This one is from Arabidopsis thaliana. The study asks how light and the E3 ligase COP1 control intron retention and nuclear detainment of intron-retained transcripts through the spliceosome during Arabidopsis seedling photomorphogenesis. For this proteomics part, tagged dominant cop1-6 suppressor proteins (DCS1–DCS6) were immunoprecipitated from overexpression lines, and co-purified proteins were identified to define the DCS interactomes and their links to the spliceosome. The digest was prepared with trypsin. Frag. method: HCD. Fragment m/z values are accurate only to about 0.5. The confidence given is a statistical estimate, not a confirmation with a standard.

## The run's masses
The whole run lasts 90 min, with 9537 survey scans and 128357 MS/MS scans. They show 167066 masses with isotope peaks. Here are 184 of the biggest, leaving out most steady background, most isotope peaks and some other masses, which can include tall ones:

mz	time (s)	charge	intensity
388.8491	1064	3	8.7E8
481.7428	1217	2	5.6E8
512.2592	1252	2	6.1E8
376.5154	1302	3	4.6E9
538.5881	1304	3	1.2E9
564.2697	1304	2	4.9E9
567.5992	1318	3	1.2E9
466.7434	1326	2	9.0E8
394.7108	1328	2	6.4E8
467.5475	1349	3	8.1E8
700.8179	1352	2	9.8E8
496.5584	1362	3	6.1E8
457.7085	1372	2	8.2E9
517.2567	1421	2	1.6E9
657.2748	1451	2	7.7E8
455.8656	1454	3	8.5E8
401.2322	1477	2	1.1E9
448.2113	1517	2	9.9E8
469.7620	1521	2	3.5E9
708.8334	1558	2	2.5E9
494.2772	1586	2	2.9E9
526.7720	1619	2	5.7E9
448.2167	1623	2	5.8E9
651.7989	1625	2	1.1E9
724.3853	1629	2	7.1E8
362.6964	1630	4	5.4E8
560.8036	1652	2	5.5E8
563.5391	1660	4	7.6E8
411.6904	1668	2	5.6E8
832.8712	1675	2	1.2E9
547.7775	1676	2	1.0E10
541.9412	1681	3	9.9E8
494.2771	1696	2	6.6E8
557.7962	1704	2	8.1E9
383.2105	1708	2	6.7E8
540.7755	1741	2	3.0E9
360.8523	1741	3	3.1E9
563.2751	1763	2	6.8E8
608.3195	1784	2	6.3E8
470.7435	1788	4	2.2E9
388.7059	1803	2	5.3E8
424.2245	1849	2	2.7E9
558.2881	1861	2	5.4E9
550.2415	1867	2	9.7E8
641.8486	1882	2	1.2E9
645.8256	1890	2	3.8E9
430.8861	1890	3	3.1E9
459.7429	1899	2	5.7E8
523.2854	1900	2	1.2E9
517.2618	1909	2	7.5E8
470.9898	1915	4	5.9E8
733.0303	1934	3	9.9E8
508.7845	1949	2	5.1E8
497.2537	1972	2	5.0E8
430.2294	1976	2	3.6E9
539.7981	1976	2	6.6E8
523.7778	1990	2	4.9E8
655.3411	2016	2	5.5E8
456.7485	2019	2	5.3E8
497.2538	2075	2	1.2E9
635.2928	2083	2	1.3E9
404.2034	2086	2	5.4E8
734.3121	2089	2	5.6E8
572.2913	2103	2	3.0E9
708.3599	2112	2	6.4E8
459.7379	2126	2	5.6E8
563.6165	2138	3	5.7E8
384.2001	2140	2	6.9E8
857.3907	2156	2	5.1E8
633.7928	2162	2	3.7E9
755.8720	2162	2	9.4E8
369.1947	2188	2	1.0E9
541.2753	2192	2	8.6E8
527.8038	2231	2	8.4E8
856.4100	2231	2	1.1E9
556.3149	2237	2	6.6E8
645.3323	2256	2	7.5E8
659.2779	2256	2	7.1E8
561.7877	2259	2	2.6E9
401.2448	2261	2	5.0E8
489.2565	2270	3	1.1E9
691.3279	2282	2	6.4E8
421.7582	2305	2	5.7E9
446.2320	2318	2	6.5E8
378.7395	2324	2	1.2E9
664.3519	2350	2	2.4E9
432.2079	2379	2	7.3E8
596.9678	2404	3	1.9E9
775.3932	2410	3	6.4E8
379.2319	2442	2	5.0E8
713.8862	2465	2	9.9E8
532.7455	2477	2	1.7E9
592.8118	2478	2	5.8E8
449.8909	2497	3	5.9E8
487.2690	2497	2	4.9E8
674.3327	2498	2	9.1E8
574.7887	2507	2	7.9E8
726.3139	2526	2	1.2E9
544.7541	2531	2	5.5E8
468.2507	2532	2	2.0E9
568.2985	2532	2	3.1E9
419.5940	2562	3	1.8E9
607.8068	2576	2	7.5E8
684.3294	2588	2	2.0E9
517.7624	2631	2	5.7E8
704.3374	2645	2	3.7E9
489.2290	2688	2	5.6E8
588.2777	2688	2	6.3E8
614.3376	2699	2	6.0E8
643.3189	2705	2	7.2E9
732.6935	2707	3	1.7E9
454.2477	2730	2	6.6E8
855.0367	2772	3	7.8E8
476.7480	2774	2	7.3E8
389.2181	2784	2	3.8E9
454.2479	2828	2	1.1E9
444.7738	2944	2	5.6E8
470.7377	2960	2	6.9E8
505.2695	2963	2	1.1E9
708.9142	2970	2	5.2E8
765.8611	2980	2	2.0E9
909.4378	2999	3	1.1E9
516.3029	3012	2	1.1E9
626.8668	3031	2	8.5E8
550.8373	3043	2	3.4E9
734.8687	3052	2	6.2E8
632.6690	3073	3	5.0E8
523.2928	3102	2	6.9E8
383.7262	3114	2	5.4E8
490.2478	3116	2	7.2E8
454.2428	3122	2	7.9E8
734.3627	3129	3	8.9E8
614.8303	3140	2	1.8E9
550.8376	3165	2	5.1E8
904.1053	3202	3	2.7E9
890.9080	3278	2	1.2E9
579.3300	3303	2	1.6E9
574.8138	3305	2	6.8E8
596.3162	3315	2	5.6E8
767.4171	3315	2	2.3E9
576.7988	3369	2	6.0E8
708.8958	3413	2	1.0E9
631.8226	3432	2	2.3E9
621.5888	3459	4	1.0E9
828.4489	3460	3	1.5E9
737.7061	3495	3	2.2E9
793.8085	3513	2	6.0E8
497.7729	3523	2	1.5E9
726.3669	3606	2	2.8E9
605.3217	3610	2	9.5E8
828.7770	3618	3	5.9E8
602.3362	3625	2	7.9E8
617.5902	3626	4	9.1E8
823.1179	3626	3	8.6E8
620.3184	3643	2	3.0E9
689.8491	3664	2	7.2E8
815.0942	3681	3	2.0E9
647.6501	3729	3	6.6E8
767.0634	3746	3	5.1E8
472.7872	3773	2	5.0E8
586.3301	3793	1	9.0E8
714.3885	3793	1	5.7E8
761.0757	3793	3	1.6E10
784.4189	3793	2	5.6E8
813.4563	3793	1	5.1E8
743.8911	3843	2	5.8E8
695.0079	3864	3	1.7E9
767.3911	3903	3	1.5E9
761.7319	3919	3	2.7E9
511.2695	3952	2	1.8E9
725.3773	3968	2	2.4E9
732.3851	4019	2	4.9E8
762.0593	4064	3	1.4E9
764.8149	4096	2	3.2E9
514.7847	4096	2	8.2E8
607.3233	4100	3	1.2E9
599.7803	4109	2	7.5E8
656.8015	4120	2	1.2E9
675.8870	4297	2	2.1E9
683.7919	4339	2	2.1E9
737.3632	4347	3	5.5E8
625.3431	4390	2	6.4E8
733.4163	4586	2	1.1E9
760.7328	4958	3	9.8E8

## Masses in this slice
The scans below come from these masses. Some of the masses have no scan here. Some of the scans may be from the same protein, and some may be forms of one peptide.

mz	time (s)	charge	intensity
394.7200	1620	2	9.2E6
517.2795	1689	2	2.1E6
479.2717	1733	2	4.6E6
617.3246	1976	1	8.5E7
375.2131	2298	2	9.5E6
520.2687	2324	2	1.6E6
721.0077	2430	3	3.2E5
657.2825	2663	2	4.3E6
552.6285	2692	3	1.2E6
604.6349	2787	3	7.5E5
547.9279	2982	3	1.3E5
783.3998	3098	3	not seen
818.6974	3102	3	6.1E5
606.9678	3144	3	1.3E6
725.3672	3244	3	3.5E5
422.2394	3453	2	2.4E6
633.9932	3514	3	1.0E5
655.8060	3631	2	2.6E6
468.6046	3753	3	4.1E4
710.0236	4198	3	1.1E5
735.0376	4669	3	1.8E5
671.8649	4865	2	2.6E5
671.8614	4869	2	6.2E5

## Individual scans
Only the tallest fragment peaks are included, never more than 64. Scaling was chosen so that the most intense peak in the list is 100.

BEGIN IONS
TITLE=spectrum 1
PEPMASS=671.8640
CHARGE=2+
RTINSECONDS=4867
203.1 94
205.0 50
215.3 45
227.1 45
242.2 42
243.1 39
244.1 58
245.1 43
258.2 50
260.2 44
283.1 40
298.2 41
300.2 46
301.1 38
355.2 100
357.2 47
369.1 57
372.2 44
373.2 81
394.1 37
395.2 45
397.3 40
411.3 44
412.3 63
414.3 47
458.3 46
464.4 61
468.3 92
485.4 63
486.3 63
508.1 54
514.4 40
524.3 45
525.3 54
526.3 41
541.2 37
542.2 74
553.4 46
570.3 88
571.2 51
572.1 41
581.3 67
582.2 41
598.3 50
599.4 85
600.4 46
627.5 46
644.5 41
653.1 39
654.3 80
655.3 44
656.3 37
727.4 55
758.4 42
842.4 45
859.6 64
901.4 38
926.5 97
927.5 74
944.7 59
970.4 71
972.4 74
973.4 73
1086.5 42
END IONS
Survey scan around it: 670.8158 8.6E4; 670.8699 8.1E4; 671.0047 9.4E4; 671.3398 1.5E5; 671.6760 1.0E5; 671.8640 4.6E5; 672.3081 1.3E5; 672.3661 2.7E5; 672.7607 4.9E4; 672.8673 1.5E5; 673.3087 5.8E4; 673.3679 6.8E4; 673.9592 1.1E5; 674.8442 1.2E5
Candidate: SVADLLQDQLGLA (confident)
From: DNA-directed RNA polymerase subunit beta (rpoB, P50546)
Peak labels: 355.2 = y4-H2O or b4-H2O | 203.1 = y2 | 599.4 = b6 | 373.2 = y4 or b4 | 970.4 = y9 or b9 | 486.3 = b5 | 727.4 = b7 | 258.2 = b3 | 842.4 = b8 | 260.2 = y3

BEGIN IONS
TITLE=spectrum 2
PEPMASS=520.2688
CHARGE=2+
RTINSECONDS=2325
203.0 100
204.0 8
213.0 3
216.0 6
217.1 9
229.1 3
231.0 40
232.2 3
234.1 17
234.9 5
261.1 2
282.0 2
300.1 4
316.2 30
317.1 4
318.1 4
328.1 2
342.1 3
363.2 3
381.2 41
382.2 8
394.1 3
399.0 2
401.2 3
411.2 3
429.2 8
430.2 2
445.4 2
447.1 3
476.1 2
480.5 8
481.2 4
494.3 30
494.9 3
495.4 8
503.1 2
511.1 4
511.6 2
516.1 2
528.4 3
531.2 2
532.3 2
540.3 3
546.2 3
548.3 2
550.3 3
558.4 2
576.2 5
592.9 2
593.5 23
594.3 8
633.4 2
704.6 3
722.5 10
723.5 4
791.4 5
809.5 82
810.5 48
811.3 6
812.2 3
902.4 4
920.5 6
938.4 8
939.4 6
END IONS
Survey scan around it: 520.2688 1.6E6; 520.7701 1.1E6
Candidate: TESEVIFSK (confident)
From: Anaphase-promoting complex subunit 1 (APC1, Q9FFF9)
Peak labels: 203.0 = a2 | 809.5 = y7 | 810.5 = y7 isotope | 381.2 = y3 | 231.0 = b2 | 494.3 = y4 | 593.5 = y5 | 234.1 = y2 | 722.5 = y6 | 217.1 = y2-NH3 | 938.4 = y8 | 382.2 = y3 isotope | 594.3 = y5 isotope | 429.2 = b4-H2O | 939.4 = y8 isotope | 920.5 = y8-H2O | 791.4 = y7-H2O | 318.1 = b3 | 723.5 = y6 isotope | 300.1 = b3-H2O | 447.1 = b4 | 546.2 = b5 | 363.2 = y3-H2O | 213.0 = b2-H2O | 430.2 = b4-H2O isotope

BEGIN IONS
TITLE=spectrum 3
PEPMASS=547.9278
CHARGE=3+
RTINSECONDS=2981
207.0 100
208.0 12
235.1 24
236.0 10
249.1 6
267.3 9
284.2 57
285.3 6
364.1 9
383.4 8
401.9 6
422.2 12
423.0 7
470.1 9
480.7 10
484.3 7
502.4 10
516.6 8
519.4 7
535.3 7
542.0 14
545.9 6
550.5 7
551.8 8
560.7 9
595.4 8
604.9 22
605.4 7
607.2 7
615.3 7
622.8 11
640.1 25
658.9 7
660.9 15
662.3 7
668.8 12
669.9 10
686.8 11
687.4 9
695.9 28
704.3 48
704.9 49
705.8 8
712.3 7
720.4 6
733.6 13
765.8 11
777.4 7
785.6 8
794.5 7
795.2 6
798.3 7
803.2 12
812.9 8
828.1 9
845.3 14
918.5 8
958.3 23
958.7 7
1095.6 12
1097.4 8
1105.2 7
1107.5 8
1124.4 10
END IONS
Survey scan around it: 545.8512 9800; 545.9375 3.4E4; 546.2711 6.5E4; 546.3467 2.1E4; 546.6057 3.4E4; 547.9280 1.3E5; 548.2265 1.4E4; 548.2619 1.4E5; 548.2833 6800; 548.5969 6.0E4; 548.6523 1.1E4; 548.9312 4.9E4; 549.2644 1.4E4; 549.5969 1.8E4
Candidate: AYAQIHLDDMTVHQ (confident)
From: hypothetical protein (AT9943_LOCUS730, A0A7G2DS93)
Peak labels: 207.0 = a2 | 284.2 = y2 | 704.3 = y12++ | 235.1 = b2 | 604.9 = y10++ | 845.3 = y7 | 542.0 = parent-H2O+++ | 1095.6 = y9 | 668.8 = y11++ | 470.1 = y12+++ | 712.3 = y6-H2O | 484.3 = y4 | 615.3 = y5

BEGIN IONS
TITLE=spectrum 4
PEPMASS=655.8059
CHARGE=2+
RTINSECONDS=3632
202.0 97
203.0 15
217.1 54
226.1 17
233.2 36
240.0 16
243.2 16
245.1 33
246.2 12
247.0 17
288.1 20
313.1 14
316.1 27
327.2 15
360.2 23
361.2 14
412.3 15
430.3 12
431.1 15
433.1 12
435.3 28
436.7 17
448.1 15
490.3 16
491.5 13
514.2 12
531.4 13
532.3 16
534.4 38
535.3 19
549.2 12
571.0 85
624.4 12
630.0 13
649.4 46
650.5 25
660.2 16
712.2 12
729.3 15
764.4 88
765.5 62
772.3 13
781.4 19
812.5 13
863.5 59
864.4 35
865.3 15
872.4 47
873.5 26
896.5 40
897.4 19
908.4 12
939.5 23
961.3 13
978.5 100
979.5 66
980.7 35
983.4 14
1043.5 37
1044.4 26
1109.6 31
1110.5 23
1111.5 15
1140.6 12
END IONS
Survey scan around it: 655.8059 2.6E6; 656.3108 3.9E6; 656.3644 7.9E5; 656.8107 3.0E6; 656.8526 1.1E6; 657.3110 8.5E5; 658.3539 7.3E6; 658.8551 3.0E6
Candidate: SNMDVDDVFLR (confident)
From: hypothetical protein (AT9943_LOCUS730, A0A7G2DS93)
Peak labels: 978.5 = y8 | 202.0 = b2 | 764.4 = y6 | 979.5 = y8 isotope | 863.5 = y7 | 649.4 = y5 | 534.4 = y4 | 864.4 = y7 isotope | 1109.6 = y9 | 435.3 = y3 | 316.1 = b3-NH3 | 650.5 = y5 isotope | 1110.5 = y9 isotope | 288.1 = y2 | 431.1 = b4-NH3 | 448.1 = b4

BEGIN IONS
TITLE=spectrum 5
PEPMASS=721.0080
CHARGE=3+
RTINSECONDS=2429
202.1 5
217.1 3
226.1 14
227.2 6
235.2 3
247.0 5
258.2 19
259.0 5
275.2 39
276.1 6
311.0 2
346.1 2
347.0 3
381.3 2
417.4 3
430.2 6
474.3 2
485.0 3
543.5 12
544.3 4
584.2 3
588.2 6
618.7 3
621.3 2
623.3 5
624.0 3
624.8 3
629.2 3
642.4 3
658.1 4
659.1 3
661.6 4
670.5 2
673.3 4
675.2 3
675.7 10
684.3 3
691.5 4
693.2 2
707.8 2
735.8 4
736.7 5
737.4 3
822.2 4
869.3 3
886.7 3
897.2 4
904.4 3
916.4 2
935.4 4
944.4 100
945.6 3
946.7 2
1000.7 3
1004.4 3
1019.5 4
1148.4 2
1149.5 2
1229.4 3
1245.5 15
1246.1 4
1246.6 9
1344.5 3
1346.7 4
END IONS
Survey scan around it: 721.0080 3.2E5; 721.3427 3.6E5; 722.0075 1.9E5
Candidate: HHPFTAPKPEDMDDLPSAR (confident)
From: Aspartate--tRNA ligase, chloroplastic/mitochondrial (At4g33760, F4JJT9)
Peak labels: 944.4 = y17++ | 275.2 = b2 | 258.2 = b2-NH3 | 1245.5 = y11 | 543.5 = y5 | 675.7 = y18+++ | 430.2 = y4 | 623.3 = y11++ | 691.5 = b6 | 544.3 = y5 isotope | 735.8 = y13++ | 1019.5 = y9 | 904.4 = y8 | 916.4 = b8 | 1148.4 = y10

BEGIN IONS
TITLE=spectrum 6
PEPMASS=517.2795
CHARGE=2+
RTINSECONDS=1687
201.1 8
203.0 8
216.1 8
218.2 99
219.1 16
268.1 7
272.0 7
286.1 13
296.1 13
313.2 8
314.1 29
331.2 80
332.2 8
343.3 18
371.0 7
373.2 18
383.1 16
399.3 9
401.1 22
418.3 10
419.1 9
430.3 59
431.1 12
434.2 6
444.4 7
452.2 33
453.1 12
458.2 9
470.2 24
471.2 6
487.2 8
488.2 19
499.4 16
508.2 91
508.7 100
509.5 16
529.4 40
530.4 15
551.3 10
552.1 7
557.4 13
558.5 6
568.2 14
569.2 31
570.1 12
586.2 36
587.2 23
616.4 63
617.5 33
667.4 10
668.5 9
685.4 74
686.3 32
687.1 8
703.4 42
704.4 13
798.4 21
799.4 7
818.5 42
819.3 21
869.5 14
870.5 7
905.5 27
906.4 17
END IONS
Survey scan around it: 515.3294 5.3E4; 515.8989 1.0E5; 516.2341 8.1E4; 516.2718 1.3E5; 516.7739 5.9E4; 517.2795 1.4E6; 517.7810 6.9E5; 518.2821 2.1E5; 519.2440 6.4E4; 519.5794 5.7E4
Candidate: QSDSSVVIAK (confident)
From: Protein disulfide isomerase-like 1-1 (PDIL1-1, Q9XI01)
Peak labels: 218.2 = y2 | 508.2 = parent-H2O++ | 331.2 = y3 | 616.4 = y6 | 430.3 = y4 | 818.5 = y8 | 703.4 = y7 | 529.4 = y5 | 586.2 = b6-H2O | 617.5 = y6 isotope | 314.1 = b3-NH3 | 905.5 = y9 | 401.1 = b4-NH3 | 819.3 = y8 isotope | 798.4 = b8-H2O | 488.2 = b5-NH3 | 906.4 = y9 isotope | 530.4 = y5 isotope | 869.5 = b9-H2O | 704.4 = y7 isotope | 431.1 = y4 isotope | 418.3 = b4 | 487.2 = b5-H2O | 313.2 = b3-H2O | 216.1 = b2 | 201.1 = y2-NH3

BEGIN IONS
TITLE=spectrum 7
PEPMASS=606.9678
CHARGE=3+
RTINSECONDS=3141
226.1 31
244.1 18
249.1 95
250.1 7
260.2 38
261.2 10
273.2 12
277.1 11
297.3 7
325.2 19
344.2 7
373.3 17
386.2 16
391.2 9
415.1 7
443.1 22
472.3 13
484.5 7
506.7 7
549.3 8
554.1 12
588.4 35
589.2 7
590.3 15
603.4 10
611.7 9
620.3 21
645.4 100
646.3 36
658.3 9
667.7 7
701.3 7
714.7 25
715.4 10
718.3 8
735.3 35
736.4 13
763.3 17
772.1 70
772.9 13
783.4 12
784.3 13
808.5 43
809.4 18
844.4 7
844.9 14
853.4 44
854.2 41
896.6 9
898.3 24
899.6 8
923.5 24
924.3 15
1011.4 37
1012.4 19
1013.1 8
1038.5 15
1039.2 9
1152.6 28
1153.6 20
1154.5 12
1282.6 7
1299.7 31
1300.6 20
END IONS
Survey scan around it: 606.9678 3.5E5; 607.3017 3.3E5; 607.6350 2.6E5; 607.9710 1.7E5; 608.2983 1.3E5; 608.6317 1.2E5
Candidate: LYDKFNDDYGSQILK (confident)
From: AT2G34560 protein (CCP1, B9DGC0)
Peak labels: 645.4 = y6 | 249.1 = a2 | 772.1 = y13++ | 853.4 = y14++ | 808.5 = y7 | 260.2 = y2 | 1011.4 = b8 | 646.3 = y6 isotope | 588.4 = y5 | 1299.7 = y11 | 1152.6 = y10 | 714.7 = y12++ | 923.5 = y8 | 1153.6 = y10 isotope | 1012.4 = b8 isotope | 809.4 = y7 isotope | 373.3 = y3 | 1038.5 = y9 | 277.1 = b2 | 391.2 = b6++ | 589.2 = y5 isotope | 1282.6 = y11-NH3 | 844.4 = y14-H2O++

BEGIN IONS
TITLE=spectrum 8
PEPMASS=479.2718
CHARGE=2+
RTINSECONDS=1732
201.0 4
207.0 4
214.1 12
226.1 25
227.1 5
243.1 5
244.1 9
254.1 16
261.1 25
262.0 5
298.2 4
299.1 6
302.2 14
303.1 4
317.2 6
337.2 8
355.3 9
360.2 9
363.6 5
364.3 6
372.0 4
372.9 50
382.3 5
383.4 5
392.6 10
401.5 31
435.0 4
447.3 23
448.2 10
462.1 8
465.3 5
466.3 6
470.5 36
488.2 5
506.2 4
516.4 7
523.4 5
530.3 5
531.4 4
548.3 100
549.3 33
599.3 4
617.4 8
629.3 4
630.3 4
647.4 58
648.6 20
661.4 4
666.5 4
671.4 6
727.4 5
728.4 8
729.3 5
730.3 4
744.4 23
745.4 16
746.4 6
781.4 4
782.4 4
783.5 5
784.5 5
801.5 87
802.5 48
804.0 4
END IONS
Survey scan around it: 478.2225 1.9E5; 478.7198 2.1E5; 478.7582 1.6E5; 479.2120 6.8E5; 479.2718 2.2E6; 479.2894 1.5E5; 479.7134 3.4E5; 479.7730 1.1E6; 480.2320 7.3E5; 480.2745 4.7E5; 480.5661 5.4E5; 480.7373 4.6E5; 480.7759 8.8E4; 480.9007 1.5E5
Candidate: GVGPVTSVNK (confident)
From: Aspartate--tRNA ligase, chloroplastic/mitochondrial (At4g33760, F4JJT9)
Peak labels: 548.3 = y5 | 801.5 = y8 | 647.4 = y6 | 372.9 = y7++ | 802.5 = y8 isotope | 470.5 = parent-H2O++ | 549.3 = y5 isotope | 401.5 = y8++ | 261.1 = y2 | 447.3 = y4 | 744.4 = y7 | 648.6 = y6 isotope | 214.1 = b3 | 360.2 = y3 | 244.1 = y2-NH3 | 784.5 = y8-NH3 | 530.3 = y5-H2O | 243.1 = y2-H2O | 727.4 = y7-NH3 | 382.3 = a5 | 629.3 = y6-H2O

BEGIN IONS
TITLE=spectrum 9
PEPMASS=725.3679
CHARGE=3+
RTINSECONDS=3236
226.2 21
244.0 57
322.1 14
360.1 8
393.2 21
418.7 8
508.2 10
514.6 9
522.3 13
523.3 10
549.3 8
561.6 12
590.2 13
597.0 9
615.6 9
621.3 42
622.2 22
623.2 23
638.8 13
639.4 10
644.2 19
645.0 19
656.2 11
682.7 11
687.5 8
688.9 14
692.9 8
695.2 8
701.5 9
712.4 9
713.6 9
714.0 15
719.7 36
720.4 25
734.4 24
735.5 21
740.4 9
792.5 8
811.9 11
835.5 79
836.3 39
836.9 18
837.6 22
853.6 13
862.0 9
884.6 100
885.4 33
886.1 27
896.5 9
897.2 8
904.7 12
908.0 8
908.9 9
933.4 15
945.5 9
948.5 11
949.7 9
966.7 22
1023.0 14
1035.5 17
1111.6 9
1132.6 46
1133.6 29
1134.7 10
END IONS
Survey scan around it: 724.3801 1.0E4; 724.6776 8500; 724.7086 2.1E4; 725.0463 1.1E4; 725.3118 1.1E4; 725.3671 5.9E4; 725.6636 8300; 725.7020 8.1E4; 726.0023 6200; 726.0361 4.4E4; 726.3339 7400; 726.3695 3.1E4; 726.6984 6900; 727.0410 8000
Candidate: ENYPSHADKPSITLVEAFR (confident)
From: Coatomer subunit beta'-3 (At3g15980, Q8L828)
Peak labels: 884.6 = y16++ | 835.5 = y7 | 244.0 = b2 | 1132.6 = y10 | 621.3 = y5 | 836.3 = y7 isotope | 719.7 = parent-H2O+++ | 1133.6 = y10 isotope | 734.4 = y6 | 622.2 = y5 isotope | 393.2 = y3 | 1035.5 = y9 | 322.1 = y2 | 1023.0 = y18++ | 522.3 = y4 | 948.5 = y8 | 792.5 = y14++ | 897.2 = b8-NH3 | 418.7 = y7++

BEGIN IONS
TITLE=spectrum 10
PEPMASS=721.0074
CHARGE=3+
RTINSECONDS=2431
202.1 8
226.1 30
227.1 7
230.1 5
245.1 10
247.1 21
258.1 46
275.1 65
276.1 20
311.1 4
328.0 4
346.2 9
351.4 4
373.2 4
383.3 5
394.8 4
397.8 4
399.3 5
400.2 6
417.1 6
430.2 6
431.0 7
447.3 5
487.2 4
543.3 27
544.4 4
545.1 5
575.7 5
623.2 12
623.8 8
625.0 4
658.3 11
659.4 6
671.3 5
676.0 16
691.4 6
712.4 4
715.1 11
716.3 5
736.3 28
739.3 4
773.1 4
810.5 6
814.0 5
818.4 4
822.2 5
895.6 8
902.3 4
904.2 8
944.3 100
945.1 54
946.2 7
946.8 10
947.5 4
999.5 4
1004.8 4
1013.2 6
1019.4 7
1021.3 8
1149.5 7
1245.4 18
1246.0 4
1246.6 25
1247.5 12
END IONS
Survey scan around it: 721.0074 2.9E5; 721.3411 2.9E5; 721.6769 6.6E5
The same precursor as scan 5 and at about the same time. Recurring here: scan 5's b6, y4, y5, y9, y11, y11++, y13++ and y17++.
Candidate: HHPFTAPKPEDMDDLPSAR (confident)
From: Aspartate--tRNA ligase, chloroplastic/mitochondrial (At4g33760, F4JJT9)
Peak labels: 944.3 = y17++ | 275.1 = b2 | 736.3 = y13++ | 543.3 = y5 | 247.1 = a2 | 1245.4 = y11 | 623.2 = y11++ | 715.1 = parent-H2O+++ | 658.3 = y6 | 346.2 = b6++ | 895.6 = y16++ | 1019.4 = y9 | 691.4 = b6 | 659.4 = y6 isotope | 430.2 = y4 | 544.4 = y5 isotope | 394.8 = b7++

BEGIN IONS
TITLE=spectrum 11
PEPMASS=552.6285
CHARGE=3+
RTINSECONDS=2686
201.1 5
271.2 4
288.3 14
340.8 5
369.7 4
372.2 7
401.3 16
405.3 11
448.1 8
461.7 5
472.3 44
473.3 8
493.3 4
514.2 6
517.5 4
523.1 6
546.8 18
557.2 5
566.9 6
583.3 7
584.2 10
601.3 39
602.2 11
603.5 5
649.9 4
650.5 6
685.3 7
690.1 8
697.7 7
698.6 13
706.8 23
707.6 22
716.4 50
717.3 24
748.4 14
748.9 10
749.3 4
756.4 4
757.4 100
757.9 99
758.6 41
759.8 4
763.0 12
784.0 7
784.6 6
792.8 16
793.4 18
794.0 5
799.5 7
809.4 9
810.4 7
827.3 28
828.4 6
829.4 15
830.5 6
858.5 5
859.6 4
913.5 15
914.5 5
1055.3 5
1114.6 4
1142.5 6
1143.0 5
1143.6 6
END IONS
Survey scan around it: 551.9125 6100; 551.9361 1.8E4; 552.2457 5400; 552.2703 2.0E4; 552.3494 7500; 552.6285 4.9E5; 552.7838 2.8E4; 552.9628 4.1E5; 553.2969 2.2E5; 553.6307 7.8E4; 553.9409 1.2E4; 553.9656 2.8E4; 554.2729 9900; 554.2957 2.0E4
Candidate: AATNRPSELDEAILR (confident)
From: AAA+ ATPase domain-containing protein (At5g53540, A0A654GAV3)
Peak labels: 757.4 = y13++ | 716.4 = y6 | 472.3 = y4 | 601.3 = y5 | 827.3 = b8 | 717.3 = y6 isotope | 706.8 = y12++ | 546.8 = parent-H2O+++ | 793.4 = y14++ | 401.3 = y3 | 829.4 = y7 | 748.4 = y13-H2O++ | 288.3 = y2 | 405.3 = b8-H2O++ | 602.2 = y5 isotope | 809.4 = b8-H2O | 473.3 = y4 isotope | 830.5 = y7 isotope | 514.2 = b5 | 828.4 = b8 isotope | 1142.5 = y10 | 461.7 = b9-H2O++ | 201.1 = y3++ | 271.2 = y2-NH3 | 649.9 = y11++

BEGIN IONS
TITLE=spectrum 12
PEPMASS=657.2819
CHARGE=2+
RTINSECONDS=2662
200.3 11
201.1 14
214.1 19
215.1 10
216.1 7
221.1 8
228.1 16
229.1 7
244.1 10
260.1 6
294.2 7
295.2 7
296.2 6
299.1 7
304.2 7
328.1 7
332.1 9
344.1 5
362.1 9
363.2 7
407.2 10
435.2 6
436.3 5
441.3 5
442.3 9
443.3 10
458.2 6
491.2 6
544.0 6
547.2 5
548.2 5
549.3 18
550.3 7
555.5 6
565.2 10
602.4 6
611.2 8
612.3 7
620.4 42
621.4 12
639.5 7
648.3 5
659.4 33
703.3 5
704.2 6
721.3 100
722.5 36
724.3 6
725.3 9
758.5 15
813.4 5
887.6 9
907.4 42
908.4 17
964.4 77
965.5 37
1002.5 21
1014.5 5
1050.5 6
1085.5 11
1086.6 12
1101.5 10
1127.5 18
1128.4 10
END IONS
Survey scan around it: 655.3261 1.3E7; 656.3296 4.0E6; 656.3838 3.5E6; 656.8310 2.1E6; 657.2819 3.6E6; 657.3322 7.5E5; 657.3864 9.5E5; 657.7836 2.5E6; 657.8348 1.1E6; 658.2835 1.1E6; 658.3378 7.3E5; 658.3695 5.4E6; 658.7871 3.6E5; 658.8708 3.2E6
Candidate: no peptide assigned

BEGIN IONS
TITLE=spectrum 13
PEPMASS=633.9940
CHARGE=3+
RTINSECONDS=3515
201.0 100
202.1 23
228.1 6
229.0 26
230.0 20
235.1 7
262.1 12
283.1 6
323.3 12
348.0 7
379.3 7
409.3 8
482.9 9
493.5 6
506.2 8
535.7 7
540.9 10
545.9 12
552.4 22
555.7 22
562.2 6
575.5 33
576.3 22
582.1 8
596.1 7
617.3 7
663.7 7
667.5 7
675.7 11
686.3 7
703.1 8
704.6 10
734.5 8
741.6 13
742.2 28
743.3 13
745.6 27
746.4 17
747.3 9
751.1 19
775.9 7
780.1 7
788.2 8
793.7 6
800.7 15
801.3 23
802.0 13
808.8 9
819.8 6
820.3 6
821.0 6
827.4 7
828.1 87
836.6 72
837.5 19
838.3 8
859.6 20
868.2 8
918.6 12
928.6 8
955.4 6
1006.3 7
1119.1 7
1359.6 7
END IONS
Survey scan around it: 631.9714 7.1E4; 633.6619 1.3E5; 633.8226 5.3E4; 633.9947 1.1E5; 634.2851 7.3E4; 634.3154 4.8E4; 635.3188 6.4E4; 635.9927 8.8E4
Candidate: DIATQFNHNNGLSLISR (confident)
From: Serine/threonine-protein phosphatase PP2A-1 catalytic subunit (PP2A1, Q07099)
Peak labels: 201.0 = a2 | 836.6 = y15++ | 575.5 = y5 | 745.6 = y7 | 229.0 = b2 | 801.3 = y14++ | 555.7 = y10++ | 859.6 = y8 | 746.4 = y7 isotope | 741.6 = y13-H2O++ | 262.1 = y2 | 409.3 = y11+++ | 686.3 = y12++ | 663.7 = b12++ | 820.3 = b15++

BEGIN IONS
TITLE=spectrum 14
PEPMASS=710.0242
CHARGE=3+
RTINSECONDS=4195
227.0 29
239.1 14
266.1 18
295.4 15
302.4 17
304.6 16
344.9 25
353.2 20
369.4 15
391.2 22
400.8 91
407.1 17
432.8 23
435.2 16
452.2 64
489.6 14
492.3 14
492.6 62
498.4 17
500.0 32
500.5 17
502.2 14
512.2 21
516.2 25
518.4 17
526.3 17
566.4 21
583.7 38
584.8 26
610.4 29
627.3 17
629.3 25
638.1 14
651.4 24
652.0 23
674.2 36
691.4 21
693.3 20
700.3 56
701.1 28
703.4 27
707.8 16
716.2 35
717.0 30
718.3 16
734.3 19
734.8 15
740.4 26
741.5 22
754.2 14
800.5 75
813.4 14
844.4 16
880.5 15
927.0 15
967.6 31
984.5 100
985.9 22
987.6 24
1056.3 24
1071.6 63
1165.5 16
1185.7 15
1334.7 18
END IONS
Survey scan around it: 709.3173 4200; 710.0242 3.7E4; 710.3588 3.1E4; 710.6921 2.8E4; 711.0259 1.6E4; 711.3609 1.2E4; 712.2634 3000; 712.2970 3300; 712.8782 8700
Candidate: [+42.0106]-M[+15.9949]ENTLSPLLSPSPASEVAAR (fairly confident)
From: hypothetical protein (AT9943_LOCUS2598, A0A7G2DWT3)
Peak labels: 984.5 = y10 | 400.8 = y8++ | 800.5 = y8 | 1071.6 = y11 | 492.6 = y10++ | 703.4 = y7 | 629.3 = b5-H2O | 516.2 = b4-H2O | 734.3 = b6 | 813.4 = b7-H2O

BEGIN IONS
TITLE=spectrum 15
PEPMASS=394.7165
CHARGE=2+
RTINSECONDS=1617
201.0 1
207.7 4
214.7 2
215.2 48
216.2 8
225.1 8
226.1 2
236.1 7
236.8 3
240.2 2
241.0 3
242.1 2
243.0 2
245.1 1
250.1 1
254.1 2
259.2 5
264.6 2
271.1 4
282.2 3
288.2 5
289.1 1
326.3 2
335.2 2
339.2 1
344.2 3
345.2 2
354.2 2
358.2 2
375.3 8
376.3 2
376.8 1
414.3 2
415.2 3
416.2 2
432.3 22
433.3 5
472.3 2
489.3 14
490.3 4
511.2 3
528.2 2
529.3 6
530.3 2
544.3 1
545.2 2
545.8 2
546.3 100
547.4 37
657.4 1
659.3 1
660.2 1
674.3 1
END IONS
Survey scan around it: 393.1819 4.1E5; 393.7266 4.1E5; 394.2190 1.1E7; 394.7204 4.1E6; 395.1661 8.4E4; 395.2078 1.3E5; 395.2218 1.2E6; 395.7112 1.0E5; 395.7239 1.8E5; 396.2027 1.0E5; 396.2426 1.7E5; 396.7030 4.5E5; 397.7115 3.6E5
Candidate: EIGGGSLR (confident)
From: Aspartate--tRNA ligase, chloroplastic/mitochondrial (At4g33760, F4JJT9)
Peak labels: 546.3 = y6 | 215.2 = a2 | 547.4 = y6 isotope | 432.3 = y4 | 489.3 = y5 | 225.1 = b2-H2O | 375.3 = y3 | 529.3 = y6-NH3 | 288.2 = y2 | 433.3 = y4 isotope | 271.1 = y2-NH3 | 490.3 = y5 isotope | 282.2 = b3-H2O | 415.2 = y4-NH3 | 530.3 = y6-NH3 isotope | 376.3 = y3 isotope

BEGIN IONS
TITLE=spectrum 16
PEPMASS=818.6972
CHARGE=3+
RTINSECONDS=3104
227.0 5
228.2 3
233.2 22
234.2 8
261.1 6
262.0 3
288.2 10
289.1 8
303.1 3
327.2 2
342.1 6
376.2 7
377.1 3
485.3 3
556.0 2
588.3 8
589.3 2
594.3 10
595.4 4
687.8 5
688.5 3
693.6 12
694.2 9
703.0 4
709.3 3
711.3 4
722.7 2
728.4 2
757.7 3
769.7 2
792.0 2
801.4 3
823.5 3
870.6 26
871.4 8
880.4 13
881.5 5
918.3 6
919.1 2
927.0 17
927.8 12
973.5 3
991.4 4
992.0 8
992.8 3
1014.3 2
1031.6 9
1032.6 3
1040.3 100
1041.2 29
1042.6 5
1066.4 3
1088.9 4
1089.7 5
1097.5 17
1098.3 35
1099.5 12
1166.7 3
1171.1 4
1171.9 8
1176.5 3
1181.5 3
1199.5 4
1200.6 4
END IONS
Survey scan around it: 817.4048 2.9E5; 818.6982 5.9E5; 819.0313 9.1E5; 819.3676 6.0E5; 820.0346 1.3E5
Candidate: LFDPELTGERDDADGNDANFSR (confident)
From: Anaphase-promoting complex subunit 1 (APC1, Q9FFF9)
Peak labels: 1040.3 = y19++ | 870.6 = y16++ | 233.2 = a2 | 927.0 = y17++ | 880.4 = y8 | 693.6 = y19+++ | 594.3 = y5 | 376.2 = b3 | 261.1 = b2 | 881.5 = y8 isotope | 595.4 = y5 isotope | 991.4 = y18++ | 1171.1 = y21++ | 709.3 = y6 | 823.5 = y7 | 1181.5 = y11 | 1066.4 = y10

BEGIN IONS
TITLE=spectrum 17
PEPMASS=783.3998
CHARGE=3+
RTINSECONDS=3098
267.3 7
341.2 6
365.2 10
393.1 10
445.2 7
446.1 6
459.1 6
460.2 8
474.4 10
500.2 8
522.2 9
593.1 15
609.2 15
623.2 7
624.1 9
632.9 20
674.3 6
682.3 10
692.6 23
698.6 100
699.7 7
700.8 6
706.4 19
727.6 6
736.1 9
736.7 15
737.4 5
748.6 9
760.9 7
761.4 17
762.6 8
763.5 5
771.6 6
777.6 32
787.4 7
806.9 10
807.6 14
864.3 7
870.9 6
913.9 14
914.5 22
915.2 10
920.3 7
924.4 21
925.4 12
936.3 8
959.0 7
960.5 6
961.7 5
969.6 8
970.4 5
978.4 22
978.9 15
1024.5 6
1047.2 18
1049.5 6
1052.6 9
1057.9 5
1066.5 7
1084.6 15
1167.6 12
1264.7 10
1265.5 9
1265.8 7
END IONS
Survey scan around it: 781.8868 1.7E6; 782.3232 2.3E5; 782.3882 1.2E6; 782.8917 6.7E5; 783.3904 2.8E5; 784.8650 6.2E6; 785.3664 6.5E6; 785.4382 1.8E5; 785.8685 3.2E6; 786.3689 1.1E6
Candidate: AAIHETISNFPDKYSTIVGER (confident)
From: ABC transporter B family member 25, mitochondrial (ABCB25, Q9LVM1)
Peak labels: 698.6 = y18+++ | 777.6 = parent-H2O+++ | 978.4 = y17++ | 924.4 = y8 | 632.9 = y11++ | 706.4 = y12++ | 1047.2 = y18++ | 761.4 = y7 | 1084.6 = b10 | 913.9 = y16++ | 1167.6 = y10 | 925.4 = y8 isotope | 806.9 = y14++ | 393.1 = b4 | 365.2 = a4 | 1264.7 = y11 | 736.1 = y19+++ | 522.2 = b5 | 1265.5 = y11 isotope | 1052.6 = y9 | 762.6 = y7 isotope | 969.6 = y17-H2O++ | 460.2 = y4 | 623.2 = b6 | 1066.5 = b10-H2O | 674.3 = y6

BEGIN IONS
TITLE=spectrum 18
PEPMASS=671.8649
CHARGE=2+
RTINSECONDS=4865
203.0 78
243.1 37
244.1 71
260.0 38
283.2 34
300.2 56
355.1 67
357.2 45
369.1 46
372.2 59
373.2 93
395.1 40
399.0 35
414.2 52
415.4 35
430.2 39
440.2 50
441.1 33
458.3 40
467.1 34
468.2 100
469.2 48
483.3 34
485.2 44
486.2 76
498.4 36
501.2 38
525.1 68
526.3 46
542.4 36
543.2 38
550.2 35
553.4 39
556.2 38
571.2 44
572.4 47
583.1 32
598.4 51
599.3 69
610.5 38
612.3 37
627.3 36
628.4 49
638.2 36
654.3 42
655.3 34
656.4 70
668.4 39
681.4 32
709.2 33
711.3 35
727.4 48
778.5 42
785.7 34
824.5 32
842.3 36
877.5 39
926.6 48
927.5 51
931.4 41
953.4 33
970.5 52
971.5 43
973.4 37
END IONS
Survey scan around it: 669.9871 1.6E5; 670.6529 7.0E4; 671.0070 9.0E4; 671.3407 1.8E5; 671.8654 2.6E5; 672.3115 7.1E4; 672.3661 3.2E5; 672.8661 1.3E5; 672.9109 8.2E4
The same precursor as scan 1 and at about the same time. The peaks in common include that scan's b5, b6, b7, b8, y2 and y3.
Candidate: SVADLLQDQLGLA (confident)
From: DNA-directed RNA polymerase subunit beta (rpoB, P50546)
Peak labels: 468.2 = b5-H2O | 373.2 = y4 or b4 | 203.0 = y2 | 486.2 = b5 | 599.3 = b6 | 355.1 = b4-H2O | 970.5 = y9 | 727.4 = b7 | 501.2 = y5 | 260.0 = y3 | 842.3 = b8 | 483.3 = y5-H2O

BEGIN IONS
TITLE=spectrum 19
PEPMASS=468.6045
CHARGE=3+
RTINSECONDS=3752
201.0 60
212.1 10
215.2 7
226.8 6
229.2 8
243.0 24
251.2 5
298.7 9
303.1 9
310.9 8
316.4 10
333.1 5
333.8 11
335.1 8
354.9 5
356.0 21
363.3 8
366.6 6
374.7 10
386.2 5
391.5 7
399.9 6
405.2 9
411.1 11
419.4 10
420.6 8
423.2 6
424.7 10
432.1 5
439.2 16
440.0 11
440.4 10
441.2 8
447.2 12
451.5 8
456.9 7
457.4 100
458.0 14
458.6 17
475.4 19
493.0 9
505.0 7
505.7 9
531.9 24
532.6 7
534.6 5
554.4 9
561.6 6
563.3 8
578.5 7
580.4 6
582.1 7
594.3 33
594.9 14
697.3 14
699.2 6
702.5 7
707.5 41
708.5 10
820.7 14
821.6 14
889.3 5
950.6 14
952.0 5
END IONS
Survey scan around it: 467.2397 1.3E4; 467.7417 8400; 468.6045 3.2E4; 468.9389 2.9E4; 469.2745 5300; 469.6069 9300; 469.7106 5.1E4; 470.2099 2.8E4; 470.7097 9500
Candidate: EVLLELLHPGQR (confident)
From: GTP-binding protein OBGC, chloroplastic (OBGL, Q8L7L0)
Peak labels: 457.4 = y4 | 201.0 = a2 | 707.5 = y6 | 594.3 = y5 | 531.9 = y9++ | 475.4 = y8++ | 439.2 = y4-H2O | 411.1 = y7++ | 708.5 = y6 isotope | 303.1 = y2 | 229.2 = b2

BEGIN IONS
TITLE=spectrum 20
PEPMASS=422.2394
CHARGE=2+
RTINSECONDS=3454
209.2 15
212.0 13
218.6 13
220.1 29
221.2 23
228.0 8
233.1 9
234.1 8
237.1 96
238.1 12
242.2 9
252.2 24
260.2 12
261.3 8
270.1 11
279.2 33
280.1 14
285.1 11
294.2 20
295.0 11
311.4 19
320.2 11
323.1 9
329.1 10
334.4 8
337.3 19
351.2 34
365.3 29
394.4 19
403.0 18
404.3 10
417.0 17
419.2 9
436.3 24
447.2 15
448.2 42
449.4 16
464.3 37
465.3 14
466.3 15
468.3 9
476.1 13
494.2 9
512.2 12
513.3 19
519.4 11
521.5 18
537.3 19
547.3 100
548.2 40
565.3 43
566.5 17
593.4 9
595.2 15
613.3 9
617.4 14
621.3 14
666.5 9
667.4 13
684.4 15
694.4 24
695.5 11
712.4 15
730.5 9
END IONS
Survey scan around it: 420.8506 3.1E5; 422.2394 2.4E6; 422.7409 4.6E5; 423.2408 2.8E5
Candidate: VHGGLTFL (confident)
From: Aspartate--tRNA ligase, chloroplastic/mitochondrial (At4g33760, F4JJT9)
Peak labels: 547.3 = b6-H2O | 237.1 = b2 | 565.3 = b6 | 548.2 = b6-H2O isotope | 464.3 = b5 | 351.2 = b4 | 279.2 = y2 | 694.4 = b7-H2O | 294.2 = b3 | 566.5 = b6 isotope | 712.4 = b7 | 209.2 = a2 | 465.3 = b5 isotope | 695.5 = b7-H2O isotope

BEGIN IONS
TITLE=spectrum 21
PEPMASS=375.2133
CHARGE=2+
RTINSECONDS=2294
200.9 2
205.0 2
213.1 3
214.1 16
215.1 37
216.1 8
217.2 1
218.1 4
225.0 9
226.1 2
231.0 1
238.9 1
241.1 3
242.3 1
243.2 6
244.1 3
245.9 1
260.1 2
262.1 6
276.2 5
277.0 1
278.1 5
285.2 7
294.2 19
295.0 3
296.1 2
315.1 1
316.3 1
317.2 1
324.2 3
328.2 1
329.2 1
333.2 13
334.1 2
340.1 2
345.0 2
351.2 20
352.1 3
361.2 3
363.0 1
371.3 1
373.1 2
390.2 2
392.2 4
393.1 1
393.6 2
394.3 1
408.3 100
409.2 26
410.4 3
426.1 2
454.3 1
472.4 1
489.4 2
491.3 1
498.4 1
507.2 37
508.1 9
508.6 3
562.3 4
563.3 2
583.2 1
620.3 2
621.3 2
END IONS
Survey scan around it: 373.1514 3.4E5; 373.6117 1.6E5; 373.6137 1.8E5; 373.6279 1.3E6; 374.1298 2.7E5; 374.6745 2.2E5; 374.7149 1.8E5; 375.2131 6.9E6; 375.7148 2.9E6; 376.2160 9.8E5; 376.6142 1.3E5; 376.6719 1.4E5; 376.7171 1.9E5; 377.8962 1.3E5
Candidate: ELVGGFK (confident)
From: hypothetical protein (AXX17_At5g56720, A0A178UDG0)
Peak labels: 408.3 = y4 | 507.2 = y5 | 215.1 = a2 | 409.2 = y4 isotope | 351.2 = y3 | 294.2 = y2 | 333.2 = y3-H2O | 508.1 = y5 isotope | 225.0 = b2-H2O | 243.2 = b2 | 276.2 = y2-H2O | 324.2 = b3-H2O | 352.1 = y3 isotope

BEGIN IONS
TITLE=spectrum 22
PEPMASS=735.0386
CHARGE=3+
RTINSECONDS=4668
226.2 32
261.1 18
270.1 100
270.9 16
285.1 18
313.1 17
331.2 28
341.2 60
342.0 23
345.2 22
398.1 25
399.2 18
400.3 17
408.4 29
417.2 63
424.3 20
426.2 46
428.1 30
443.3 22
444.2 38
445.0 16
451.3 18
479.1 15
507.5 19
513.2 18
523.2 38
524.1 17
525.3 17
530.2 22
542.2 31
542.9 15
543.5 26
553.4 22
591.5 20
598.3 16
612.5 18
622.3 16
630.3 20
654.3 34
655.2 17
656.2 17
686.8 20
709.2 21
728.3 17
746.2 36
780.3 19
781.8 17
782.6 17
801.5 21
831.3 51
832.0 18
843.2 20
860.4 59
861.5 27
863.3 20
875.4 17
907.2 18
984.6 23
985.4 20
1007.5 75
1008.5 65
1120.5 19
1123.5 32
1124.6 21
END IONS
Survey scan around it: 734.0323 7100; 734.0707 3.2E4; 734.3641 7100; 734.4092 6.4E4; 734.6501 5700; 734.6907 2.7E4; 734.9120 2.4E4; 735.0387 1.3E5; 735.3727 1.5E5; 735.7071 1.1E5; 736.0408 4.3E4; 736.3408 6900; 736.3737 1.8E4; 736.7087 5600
Candidate: SSIGVVPQDTVLFNDTIFHN (confident)
From: ABC transporter B family member 25, mitochondrial (ABCB25, Q9LVM1) (or a close relative)
Peak labels: 270.1 = y2 | 1007.5 = y8 | 417.2 = y3 | 860.4 = y7 | 831.3 = y14++ | 426.2 = b5-H2O | 444.2 = b5 | 746.2 = y6 | 542.2 = b11++ | 861.5 = y7 isotope | 984.6 = b10 | 530.2 = y4 | 345.2 = b4 | 1120.5 = y9 | 513.2 = y4-NH3 | 525.3 = b6-H2O | 782.6 = y13++ | 622.3 = b7-H2O

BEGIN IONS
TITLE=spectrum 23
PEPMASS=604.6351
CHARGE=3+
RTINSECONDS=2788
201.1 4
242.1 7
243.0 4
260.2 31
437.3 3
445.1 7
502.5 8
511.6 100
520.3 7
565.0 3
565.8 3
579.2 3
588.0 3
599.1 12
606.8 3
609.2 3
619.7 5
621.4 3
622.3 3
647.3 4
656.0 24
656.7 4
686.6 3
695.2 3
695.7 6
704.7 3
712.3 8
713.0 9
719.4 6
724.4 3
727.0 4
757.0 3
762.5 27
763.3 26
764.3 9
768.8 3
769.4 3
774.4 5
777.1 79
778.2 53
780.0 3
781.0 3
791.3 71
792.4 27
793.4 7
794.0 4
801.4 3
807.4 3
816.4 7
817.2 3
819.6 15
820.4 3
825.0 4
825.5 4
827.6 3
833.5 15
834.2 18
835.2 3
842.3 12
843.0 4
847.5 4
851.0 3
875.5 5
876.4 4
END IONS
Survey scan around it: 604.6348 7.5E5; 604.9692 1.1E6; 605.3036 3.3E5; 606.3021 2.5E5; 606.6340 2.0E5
Candidate: YGSDRPDTRFDLELK (confident)
From: Aspartate--tRNA ligase, chloroplastic/mitochondrial (At4g33760, F4JJT9)
Peak labels: 511.6 = y8++ | 777.1 = b13++ | 791.3 = b7 | 260.2 = y2 | 792.4 = b7 isotope | 656.0 = b11++ | 833.5 = b14++ | 579.2 = b5

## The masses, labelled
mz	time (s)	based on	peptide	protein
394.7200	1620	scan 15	EIGGGSLR	At4g33760
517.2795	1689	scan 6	QSDSSVVIAK	PDIL1-1
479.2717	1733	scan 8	GVGPVTSVNK	At4g33760
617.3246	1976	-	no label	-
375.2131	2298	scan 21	ELVGGFK	hypothetical protein (A0A178UDG0)
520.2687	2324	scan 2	TESEVIFSK	APC1
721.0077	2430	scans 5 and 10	HHPFTAPKPEDMDDLPSAR	At4g33760
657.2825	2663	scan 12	no label	-
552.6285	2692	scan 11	AATNRPSELDEAILR	AAA+ ATPase domain-containing protein (A0A654GAV3)
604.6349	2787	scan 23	YGSDRPDTRFDLELK	At4g33760
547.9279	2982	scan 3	AYAQIHLDDMTVHQ	hypothetical protein (A0A7G2DS93)
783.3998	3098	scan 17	AAIHETISNFPDKYSTIVGER	ABCB25
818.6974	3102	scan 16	LFDPELTGERDDADGNDANFSR	APC1
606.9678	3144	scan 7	LYDKFNDDYGSQILK	CCP1
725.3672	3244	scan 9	ENYPSHADKPSITLVEAFR	At3g15980
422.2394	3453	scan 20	VHGGLTFL	At4g33760
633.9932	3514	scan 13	DIATQFNHNNGLSLISR	PP2A1
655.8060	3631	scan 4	SNMDVDDVFLR	hypothetical protein (A0A7G2DS93)
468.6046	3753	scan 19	EVLLELLHPGQR	OBGL
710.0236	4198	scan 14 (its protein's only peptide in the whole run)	[+42.0106]-M[+15.9949]ENTLSPLLSPSPASEVAAR	hypothetical protein (A0A7G2DWT3) (rests on one peptide)
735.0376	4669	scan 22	SSIGVVPQDTVLFNDTIFHN	ABCB25 (or a close relative)
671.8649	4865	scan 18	SVADLLQDQLGLA	rpoB
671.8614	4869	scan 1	SVADLLQDQLGLA	rpoB

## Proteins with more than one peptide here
- Scans 2 and 16: 2 peptides of Anaphase-promoting complex subunit 1 (APC1, Q9FFF9). These scans cover residues 37-58 and 1168-1176 of its 1678 residues.
- Scans 3 and 4: 2 peptides of hypothetical protein (AT9943_LOCUS730, A0A7G2DS93). These scans cover residues 119-129 and 404-417 of its 1419 residues.
- Scans 5, 8, 10, 15, 20 and 23: 5 peptides of Aspartate--tRNA ligase, chloroplastic/mitochondrial (At4g33760, F4JJT9). These scans cover residues 102-109, 362-376, 478-487, 532-550 and 562-569 of its 664 residues.
- Scans 17 and 22: 2 peptides of ABC transporter B family member 25, mitochondrial (ABCB25, Q9LVM1). These scans cover residues 553-572 and 592-612 of its 728 residues. 1 of the peptides could also come from a close relative.